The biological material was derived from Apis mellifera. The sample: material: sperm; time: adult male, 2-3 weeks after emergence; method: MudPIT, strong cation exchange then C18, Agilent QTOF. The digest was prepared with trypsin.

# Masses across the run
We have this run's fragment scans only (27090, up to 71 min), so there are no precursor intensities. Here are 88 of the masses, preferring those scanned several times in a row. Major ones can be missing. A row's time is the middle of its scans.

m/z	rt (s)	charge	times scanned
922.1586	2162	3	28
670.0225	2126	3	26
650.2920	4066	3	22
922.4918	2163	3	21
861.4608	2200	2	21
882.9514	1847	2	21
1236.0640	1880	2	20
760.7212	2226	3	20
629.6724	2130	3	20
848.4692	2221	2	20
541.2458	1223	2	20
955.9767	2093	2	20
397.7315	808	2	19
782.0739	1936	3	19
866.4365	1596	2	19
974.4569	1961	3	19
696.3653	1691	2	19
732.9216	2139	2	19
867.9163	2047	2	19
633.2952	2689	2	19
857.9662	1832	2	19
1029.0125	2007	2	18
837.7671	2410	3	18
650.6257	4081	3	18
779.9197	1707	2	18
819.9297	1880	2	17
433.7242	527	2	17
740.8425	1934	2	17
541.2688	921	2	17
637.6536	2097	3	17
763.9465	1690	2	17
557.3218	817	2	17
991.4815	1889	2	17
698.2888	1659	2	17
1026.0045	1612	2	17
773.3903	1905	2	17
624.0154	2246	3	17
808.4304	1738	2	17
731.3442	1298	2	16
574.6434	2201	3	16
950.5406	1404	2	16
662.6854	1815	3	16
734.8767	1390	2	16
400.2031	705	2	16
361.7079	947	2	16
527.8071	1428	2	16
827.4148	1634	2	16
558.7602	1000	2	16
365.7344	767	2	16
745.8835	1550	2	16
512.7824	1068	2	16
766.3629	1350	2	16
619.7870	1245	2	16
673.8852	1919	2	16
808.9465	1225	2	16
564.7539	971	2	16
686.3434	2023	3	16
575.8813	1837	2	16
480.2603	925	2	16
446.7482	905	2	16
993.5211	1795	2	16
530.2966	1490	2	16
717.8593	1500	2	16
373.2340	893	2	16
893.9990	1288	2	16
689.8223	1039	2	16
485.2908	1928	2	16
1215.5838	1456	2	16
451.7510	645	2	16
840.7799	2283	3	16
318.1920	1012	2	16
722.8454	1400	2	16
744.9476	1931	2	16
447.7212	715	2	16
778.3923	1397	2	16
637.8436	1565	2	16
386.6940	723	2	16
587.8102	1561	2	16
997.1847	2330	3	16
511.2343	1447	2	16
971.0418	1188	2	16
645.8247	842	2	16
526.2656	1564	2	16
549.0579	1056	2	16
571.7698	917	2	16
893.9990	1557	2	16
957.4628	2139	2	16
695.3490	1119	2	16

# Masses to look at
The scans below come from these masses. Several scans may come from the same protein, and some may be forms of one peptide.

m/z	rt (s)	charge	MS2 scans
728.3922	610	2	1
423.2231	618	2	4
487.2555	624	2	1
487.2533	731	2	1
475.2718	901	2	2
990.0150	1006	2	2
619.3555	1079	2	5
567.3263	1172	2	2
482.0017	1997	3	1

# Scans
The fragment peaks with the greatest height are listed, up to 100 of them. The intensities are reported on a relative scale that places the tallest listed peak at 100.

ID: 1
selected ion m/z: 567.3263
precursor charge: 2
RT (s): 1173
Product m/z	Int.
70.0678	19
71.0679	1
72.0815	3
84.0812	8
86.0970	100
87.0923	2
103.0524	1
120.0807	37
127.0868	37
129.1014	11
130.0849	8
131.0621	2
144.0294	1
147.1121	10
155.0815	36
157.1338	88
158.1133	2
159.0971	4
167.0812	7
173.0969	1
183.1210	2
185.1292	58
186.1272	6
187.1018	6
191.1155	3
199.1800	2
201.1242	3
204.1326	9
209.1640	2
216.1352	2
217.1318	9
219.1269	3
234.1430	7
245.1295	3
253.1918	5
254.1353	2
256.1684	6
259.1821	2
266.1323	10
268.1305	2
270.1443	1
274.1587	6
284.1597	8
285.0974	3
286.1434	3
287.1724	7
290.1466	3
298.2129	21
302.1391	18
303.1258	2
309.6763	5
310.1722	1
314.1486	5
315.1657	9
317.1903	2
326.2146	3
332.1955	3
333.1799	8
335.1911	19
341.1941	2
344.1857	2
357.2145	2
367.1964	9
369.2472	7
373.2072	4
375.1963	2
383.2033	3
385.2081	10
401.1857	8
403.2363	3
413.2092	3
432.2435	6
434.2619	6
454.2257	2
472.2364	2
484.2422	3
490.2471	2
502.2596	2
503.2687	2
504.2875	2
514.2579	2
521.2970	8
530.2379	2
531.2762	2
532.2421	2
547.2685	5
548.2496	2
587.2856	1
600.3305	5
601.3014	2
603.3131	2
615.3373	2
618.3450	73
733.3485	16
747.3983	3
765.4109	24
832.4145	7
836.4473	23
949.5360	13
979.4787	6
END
Assignments:
mz,ion
147.1121,y1
234.1430,y2
335.1911,y3
434.2619,y4
521.2970,y5
618.3450,y6
309.6763,y6(2+)
765.4109,y7
383.2033,y7(2+)
836.4473,y8
949.5360,y9
185.1292,b2
298.2129,b3
369.2472,b4
129.1014,y1-H2O
130.0849,y1-NH3
216.1352,y2-H2O
503.2687,y5-H2O
600.3305,y6-H2O
747.3983,y7-H2O
157.1338,a2
201.1242,internal-VT
217.1318,internal-FP-CO
245.1295,internal-FP
284.1597,internal-PSV
332.1955,internal-IAF
385.2081,internal-PSVT
472.2364,internal-PSVTS
70.0678,imm. P
72.0815,imm. V
84.0812,imm. K-NH3
86.0970,imm. L/I
120.0807,imm. F
310.1722,y6(2+) M+1
Hits:
1. AIIAFPSVTSK | good, 90%

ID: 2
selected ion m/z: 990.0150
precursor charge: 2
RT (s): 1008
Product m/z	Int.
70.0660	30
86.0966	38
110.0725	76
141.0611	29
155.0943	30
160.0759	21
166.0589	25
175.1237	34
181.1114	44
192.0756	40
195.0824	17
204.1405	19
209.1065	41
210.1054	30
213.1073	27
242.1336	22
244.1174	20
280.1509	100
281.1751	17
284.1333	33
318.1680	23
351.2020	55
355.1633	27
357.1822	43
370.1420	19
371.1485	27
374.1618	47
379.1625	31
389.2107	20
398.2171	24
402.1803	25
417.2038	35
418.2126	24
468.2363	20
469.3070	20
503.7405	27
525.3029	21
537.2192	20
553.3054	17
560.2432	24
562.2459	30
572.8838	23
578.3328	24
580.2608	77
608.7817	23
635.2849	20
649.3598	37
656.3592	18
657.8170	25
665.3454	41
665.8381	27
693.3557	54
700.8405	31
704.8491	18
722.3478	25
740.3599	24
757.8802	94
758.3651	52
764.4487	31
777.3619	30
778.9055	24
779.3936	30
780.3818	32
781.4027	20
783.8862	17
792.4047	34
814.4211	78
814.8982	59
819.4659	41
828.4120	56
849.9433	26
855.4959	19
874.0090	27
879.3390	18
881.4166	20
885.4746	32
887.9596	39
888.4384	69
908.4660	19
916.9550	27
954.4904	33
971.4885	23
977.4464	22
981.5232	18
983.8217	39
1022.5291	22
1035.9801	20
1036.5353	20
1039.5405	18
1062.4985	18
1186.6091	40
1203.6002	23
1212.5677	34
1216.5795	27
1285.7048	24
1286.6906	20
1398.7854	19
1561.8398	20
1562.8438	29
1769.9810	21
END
Assignments:
mz,ion
204.1405,y2
351.2020,y3
578.3328,y5
649.3598,y6
819.4659,y8
1186.6091,y11
1285.7048,y12
1398.7854,y13
1561.8398,y14
781.4027,y14(2+)
849.9433,y15(2+)
1769.9810,y16
885.4746,y16(2+)
209.1065,b2
280.1509,b3
417.2038,b4
580.2608,b5
693.3557,b6
792.4047,b7
1022.5291,b9
1216.5795,b11
608.7817,b11(2+)
665.3454,b12(2+)
700.8405,b13(2+)
757.8802,b14(2+)
814.4211,b15(2+)
887.9596,b16(2+)
562.2459,b5-H2O
656.3592,b12-H2O(2+)
181.1114,a2
389.2107,a4
86.0966,imm. L/I
110.0725,imm. H
665.8381,b12(2+) M+1
1286.6906,y12 M+1
1562.8438,y14 M+1
Hits:
1. AHAHYIVTEHGIANLFGK selected as M+1 | firm, 99%

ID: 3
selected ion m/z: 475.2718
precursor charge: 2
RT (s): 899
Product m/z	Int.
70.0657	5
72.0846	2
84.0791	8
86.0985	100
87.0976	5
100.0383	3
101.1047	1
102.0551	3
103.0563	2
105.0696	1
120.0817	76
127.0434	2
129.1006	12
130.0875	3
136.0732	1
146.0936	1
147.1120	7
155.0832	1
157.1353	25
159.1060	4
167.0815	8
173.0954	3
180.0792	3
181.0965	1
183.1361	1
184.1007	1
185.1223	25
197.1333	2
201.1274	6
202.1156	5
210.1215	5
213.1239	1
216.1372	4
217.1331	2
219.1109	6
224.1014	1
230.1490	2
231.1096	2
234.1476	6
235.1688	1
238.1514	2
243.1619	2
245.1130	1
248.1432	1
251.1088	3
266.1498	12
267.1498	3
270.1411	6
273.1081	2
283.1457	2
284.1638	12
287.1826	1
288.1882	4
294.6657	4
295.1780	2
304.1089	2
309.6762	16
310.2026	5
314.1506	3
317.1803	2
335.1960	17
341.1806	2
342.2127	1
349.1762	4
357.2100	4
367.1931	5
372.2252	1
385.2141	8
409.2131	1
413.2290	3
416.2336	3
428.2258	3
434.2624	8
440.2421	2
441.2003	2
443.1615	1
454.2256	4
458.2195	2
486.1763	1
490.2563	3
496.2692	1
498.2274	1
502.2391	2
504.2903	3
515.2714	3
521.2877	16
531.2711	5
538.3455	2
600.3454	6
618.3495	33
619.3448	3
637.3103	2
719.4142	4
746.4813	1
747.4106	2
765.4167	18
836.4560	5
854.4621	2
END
Relative to scan 1, the neutral mass is about 184.11 Da lighter. The peaks in common include scan 1's y2, y3, y4, y5, y6, y6(2+), y7 and y8.
Assignments:
mz,ion
147.1120,y1
234.1476,y2
335.1960,y3
434.2624,y4
521.2877,y5
618.3495,y6
309.6762,y6(2+)
765.4167,y7
836.4560,y8
185.1223,b2
129.1006,y1-H2O
130.0875,y1-NH3
216.1372,y2-H2O
317.1803,y3-H2O
600.3454,y6-H2O
747.4106,y7-H2O
157.1353,a2
201.1274,internal-VT
219.1109,internal-AF
266.1498,internal-PSV-H2O
284.1638,internal-PSV
385.2141,internal-PSVT
70.0657,imm. P
84.0791,imm. K-NH3
86.0985,imm. L/I
101.1047,imm. K
120.0817,imm. F
267.1498,internal-PSV-H2O M+1
619.3448,y6 M+1
Hits:
1. IAFPSVTSK | firm, 99%

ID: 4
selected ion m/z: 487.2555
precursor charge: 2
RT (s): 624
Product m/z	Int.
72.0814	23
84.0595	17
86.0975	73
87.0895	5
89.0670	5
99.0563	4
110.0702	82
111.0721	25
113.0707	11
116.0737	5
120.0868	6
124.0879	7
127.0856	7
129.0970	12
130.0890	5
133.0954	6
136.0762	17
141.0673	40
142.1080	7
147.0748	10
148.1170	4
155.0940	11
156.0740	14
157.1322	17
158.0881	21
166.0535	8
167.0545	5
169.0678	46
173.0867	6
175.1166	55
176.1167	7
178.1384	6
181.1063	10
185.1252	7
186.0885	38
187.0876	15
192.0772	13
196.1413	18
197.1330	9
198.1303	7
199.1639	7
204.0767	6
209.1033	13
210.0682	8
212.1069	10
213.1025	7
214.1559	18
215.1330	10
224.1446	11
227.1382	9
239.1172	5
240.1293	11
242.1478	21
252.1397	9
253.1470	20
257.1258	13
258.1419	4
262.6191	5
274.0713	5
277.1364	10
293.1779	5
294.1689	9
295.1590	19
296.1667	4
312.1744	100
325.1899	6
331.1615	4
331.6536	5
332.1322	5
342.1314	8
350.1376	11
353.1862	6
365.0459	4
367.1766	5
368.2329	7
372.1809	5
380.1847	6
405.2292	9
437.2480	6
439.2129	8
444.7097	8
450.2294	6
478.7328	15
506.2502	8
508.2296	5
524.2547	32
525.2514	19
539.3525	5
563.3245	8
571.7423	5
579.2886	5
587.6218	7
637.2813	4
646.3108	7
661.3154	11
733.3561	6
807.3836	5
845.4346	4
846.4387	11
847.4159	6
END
Assignments:
mz,ion
175.1166,y1
312.1744,y2
524.2547,y4
661.3154,y5
331.1615,y5(2+)
845.4346,y7
242.1478,b2
450.2294,b4
331.6536,b6(2+)
158.0881,y1-NH3
294.1689,y2-H2O
295.1590,y2-NH3
506.2502,y4-H2O
224.1446,b2-H2O
296.1667,b3-NH3
214.1559,a2
478.7328,parent-NH3(2+)
350.1376,internal-HPD
86.0975,imm. L/I
110.0702,imm. H
176.1167,y1 M+1
525.2514,y4 M+1
Hits:
1. QIAHPDHR | good, 90%

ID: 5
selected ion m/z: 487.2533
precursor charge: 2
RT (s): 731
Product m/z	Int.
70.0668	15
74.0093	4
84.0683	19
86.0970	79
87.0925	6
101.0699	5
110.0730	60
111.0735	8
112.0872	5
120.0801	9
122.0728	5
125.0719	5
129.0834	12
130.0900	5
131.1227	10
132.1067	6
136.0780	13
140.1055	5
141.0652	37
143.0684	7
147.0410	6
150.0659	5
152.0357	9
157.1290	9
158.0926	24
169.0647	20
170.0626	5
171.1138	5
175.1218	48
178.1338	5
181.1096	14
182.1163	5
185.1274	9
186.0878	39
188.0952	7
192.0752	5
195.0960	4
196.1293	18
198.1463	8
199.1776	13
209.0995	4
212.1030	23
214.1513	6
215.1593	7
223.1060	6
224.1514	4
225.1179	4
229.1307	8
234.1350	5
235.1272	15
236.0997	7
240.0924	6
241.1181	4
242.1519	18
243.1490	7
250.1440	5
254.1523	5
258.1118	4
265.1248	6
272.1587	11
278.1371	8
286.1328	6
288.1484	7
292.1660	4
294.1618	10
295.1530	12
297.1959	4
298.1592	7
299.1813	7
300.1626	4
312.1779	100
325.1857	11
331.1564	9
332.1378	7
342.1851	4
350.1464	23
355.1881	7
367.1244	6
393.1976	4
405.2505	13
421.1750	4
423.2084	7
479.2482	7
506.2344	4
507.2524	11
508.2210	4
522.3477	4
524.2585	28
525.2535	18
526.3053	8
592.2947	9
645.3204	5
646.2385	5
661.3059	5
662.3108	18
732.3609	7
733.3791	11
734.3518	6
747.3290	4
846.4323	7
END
Same precursor as scan 4, but 2 min later. Recurring here: that scan's b2, y1, y2, y4, y5 and y5(2+).
Assignments:
mz,ion
175.1218,y1
312.1779,y2
524.2585,y4
661.3059,y5
331.1564,y5(2+)
732.3609,y6
423.2084,y7(2+)
242.1519,b2
662.3108,b6
158.0926,y1-NH3
295.1530,y2-NH3
506.2344,y4-H2O
225.1179,b2-NH3
645.3204,b6-NH3
101.0699,a1
214.1513,a2
350.1464,internal-HPD
70.0668,imm. P
86.0970,imm. L/I
110.0730,imm. H
112.0872,imm. R-NH3
525.2535,y4 M+1
Hits:
1. QIAHPDHR | firm, 99%

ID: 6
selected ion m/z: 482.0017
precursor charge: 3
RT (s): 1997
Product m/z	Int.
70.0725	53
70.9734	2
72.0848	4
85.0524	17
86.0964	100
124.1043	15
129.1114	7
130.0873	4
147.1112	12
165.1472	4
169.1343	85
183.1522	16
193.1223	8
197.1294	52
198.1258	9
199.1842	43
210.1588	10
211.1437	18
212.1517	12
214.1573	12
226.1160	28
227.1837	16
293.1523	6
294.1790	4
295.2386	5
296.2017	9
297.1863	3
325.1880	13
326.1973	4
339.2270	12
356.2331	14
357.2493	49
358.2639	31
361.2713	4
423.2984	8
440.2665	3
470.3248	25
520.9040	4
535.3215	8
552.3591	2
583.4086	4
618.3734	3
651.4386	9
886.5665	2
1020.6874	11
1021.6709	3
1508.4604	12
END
Assignments: no assignments
Hits: no peptide assigned

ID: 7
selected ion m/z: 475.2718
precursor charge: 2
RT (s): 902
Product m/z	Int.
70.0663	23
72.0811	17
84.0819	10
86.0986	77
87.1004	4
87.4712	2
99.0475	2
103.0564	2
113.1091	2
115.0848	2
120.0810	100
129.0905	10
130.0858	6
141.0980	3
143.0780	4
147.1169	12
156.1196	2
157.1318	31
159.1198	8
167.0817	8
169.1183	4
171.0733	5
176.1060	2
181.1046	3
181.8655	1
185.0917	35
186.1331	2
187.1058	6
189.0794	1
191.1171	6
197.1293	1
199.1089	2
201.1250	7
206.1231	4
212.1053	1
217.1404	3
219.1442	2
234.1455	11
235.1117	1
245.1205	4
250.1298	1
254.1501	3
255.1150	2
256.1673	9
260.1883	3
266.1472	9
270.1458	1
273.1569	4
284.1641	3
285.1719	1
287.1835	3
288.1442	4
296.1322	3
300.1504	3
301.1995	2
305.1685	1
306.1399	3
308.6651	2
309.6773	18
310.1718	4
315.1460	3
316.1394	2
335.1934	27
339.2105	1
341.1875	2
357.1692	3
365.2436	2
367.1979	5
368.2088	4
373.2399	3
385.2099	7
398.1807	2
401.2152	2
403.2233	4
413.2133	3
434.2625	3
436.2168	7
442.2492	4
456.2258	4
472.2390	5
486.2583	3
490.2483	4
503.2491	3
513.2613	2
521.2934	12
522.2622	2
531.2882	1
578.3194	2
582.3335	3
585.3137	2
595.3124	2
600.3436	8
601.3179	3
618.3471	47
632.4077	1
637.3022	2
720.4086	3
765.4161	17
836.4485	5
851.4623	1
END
Same precursor as scan 3 and at about the same time. Shared peaks include scan 3's y2, y3, y4, y5, y6, y6(2+), y7 and y8.
Assignments:
mz,ion
234.1455,y2
335.1934,y3
434.2625,y4
521.2934,y5
618.3471,y6
309.6773,y6(2+)
765.4161,y7
836.4485,y8
130.0858,y1-NH3
601.3179,y6-NH3
157.1318,a2
167.0817,internal-PS-H2O
185.0917,internal-PS
187.1058,internal-SV
201.1250,internal-VT
266.1472,internal-PSV-H2O
284.1641,internal-PSV
385.2099,internal-PSVT
472.2390,internal-PSVTS
70.0663,imm. P
72.0811,imm. V
84.0819,imm. K-NH3
86.0986,imm. L/I
120.0810,imm. F
87.1004,imm. L/I M+1
Hits:
1. IAFPSVTSK | firm, 99%

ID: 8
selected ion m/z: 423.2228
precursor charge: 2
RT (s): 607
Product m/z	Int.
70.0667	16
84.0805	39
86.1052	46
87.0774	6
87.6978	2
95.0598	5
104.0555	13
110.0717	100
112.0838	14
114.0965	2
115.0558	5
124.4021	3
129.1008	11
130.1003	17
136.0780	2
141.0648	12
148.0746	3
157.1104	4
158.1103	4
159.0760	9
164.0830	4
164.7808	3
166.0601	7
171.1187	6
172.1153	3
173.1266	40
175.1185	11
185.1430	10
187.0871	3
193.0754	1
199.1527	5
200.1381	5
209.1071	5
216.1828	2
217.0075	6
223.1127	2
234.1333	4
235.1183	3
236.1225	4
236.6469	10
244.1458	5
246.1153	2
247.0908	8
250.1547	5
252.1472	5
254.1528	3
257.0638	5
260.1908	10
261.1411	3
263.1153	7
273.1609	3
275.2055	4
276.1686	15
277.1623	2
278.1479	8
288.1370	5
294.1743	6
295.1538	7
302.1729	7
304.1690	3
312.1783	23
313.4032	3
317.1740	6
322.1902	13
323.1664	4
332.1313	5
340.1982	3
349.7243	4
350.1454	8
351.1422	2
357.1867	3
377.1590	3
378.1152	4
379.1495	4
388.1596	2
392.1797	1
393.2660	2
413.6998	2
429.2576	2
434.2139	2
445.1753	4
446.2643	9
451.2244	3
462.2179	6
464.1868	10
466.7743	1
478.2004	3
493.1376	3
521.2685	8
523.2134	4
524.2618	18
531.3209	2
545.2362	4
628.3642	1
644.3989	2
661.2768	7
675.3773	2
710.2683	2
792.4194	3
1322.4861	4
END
Assignments:
mz,ion
175.1185,y1
312.1783,y2
524.2618,y4
322.1902,b3
157.1104,y1-H2O
295.1538,y2-NH3
304.1690,b3-H2O
350.1454,internal-HPD
70.0667,imm. P
110.0717,imm. H
112.0838,imm. R-NH3
351.1422,internal-HPD M+1
Hits:
1. IAHPDHR | tentative, 45%

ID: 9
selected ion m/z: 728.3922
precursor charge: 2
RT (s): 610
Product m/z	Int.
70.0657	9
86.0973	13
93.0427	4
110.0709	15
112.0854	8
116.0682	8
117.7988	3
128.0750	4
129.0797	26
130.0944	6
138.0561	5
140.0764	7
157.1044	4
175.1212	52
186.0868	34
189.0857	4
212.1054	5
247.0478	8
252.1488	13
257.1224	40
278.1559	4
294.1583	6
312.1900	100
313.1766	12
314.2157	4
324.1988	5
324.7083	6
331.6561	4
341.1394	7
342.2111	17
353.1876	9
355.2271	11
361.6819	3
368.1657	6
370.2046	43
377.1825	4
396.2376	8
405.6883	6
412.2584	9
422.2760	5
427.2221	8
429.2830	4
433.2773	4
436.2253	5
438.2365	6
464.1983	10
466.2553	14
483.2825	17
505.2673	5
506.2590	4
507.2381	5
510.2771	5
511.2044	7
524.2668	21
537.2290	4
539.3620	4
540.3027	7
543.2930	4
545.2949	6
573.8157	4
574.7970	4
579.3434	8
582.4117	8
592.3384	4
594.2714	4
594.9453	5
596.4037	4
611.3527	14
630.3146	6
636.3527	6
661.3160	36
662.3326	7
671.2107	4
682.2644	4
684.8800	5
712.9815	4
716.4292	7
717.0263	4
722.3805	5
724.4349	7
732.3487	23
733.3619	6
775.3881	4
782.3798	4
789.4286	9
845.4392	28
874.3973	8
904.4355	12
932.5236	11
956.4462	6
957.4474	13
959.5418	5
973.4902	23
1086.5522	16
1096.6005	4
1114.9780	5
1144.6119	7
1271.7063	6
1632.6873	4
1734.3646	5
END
Against scan 4, the neutral mass is about 482.27 Da heavier. The peaks in common include scan 4's y1, y4, y5 and y7. Moved by the same mass: scan 4's b2 to 724.4349 (b7 here), b4 to 932.5236 (b9 here).
Assignments:
mz,ion
175.1212,y1
524.2668,y4
661.3160,y5
732.3487,y6
845.4392,y7
973.4902,y8
1086.5522,y9
186.0868,b2
257.1224,b3
370.2046,b4
483.2825,b5
611.3527,b6
724.4349,b7
932.5236,b9
1144.6119,b11
157.1044,y1-H2O
506.2590,y4-H2O
507.2381,y4-NH3
956.4462,y8-NH3
353.1876,b4-NH3
466.2553,b5-NH3
342.2111,a4
355.2271,internal-LIQ
412.2584,internal-NALI
70.0657,imm. P
86.0973,imm. L/I
110.0709,imm. H
112.0854,imm. R-NH3
733.3619,y6 M+1
Hits:
1. ANALIQIAHPDHR | firm, 99%

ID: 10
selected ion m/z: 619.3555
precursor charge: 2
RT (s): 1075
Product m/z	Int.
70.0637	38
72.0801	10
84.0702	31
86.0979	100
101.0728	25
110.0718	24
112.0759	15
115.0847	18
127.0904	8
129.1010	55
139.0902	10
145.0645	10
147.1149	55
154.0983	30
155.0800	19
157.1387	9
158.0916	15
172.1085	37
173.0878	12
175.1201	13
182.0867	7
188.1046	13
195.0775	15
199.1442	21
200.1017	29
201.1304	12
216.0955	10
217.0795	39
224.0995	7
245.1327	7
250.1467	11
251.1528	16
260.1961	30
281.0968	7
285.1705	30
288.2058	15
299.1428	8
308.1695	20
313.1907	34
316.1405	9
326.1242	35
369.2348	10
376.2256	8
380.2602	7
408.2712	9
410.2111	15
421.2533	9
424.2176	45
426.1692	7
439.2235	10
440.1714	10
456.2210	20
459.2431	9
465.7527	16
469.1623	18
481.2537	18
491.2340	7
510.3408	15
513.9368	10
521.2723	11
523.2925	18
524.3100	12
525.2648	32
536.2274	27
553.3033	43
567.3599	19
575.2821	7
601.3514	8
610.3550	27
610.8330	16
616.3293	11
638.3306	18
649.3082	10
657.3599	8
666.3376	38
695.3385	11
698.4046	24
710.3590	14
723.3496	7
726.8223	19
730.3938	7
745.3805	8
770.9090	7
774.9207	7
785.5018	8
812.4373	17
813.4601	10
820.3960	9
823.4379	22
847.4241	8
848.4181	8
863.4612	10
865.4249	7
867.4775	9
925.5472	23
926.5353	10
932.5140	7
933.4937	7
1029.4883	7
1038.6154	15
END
Assignments:
mz,ion
147.1149,y1
260.1961,y2
510.3408,y4
567.3599,y5
698.4046,y6
812.4373,y7
925.5472,y8
1038.6154,y9
200.1017,b2
313.1907,b3
865.4249,b8
129.1010,y1-H2O
182.0867,b2-H2O
408.2712,b4-H2O
523.2925,b5-NH3
710.3590,b7-H2O
847.4241,b8-H2O
848.4181,b8-NH3
424.2176,b8-H2O(2+)
481.2537,b9-NH3(2+)
101.0728,a1
172.1085,a2
610.3550,parent-H2O(2+)
610.8330,parent-NH3(2+)
308.1695,internal-GHI
326.1242,internal-MGH
421.2533,internal-GHIL
440.1714,internal-NMGH
86.0979,imm. L/I
110.0718,imm. H
926.5353,y8 M+1
Hits:
1. QALLNMGHILK | firm, 99%

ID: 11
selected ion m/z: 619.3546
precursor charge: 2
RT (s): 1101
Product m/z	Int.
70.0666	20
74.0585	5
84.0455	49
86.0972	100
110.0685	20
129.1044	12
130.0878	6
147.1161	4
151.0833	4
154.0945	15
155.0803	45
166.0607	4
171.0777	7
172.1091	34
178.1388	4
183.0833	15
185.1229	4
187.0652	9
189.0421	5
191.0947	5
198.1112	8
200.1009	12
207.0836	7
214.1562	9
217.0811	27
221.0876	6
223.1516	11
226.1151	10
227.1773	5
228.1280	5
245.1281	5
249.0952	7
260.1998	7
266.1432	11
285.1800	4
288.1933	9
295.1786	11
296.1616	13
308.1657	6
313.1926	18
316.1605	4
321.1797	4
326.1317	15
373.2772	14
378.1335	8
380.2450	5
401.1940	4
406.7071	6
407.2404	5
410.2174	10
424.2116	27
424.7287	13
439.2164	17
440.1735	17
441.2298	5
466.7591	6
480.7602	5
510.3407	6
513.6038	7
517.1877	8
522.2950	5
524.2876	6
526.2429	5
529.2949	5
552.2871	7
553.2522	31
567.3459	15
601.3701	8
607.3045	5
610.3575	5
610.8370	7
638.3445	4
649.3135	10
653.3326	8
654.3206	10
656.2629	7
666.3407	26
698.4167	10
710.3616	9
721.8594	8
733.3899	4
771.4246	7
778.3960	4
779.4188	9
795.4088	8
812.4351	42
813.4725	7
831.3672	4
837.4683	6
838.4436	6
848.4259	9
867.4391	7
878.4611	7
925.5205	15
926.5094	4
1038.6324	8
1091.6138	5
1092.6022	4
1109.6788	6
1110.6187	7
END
Same precursor as scan 10 and at about the same time. Shared peaks include scan 10's b3, y1, y2, y4, y5, y6, y7 and y9.
Assignments:
mz,ion
147.1161,y1
260.1998,y2
373.2772,y3
510.3407,y4
567.3459,y5
698.4167,y6
812.4351,y7
925.5205,y8
1038.6324,y9
1109.6788,y10
200.1009,b2
313.1926,b3
1091.6138,b10
129.1044,y1-H2O
130.0878,y1-NH3
795.4088,y7-NH3
1092.6022,y10-NH3
183.0833,b2-NH3
295.1786,b3-H2O
296.1616,b3-NH3
522.2950,b5-H2O
653.3326,b6-H2O
654.3206,b6-NH3
710.3616,b7-H2O
848.4259,b8-NH3
424.2116,b8-H2O(2+)
424.7287,b8-NH3(2+)
480.7602,b9-H2O(2+)
172.1091,a2
610.3575,parent-H2O(2+)
610.8370,parent-NH3(2+)
227.1773,internal-LL
326.1317,internal-MGH
439.2164,internal-MGHI
440.1735,internal-NMGH
84.0455,imm. Q-NH3
86.0972,imm. L/I
110.0685,imm. H
926.5094,y8 M+1
Hits:
1. QALLNMGHILK | firm, 99%

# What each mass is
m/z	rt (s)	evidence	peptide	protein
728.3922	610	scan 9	ANALIQIAHPDHR	Uncharacterized protein LOC409179 (A0A7M7R3E7)
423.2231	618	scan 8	IAHPDHR (only a guess)	Uncharacterized protein LOC409179 (A0A7M7R3E7), if the peptide is right
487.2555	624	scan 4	QIAHPDHR	Uncharacterized protein LOC409179 (A0A7M7R3E7)
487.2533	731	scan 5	QIAHPDHR	Uncharacterized protein LOC409179 (A0A7M7R3E7)
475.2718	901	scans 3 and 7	IAFPSVTSK	Uncharacterized protein LOC409179 (A0A7M7R3E7)
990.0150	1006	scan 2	AHAHYIVTEHGIANLFGK selected as M+1	Uncharacterized protein LOC409179 (A0A7M7R3E7)
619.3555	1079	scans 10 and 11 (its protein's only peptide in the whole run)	QALLNMGHILK	2-iminobutanoate/2-iminopropanoate deaminase isoform X1 (A0A7M7GBQ0) (rests on one peptide)
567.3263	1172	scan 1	AIIAFPSVTSK	Uncharacterized protein LOC409179 (A0A7M7R3E7)
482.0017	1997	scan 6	no label	-

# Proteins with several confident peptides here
- Scans 1, 2, 3, 4, 5, 7 and 9: 5 peptides of Uncharacterized protein LOC409179 (409179, A0A7M7R3E7). These scans cover residues 392-402, 422-439 and 445-457 of its 476 residues. Scan 8 may belong here too.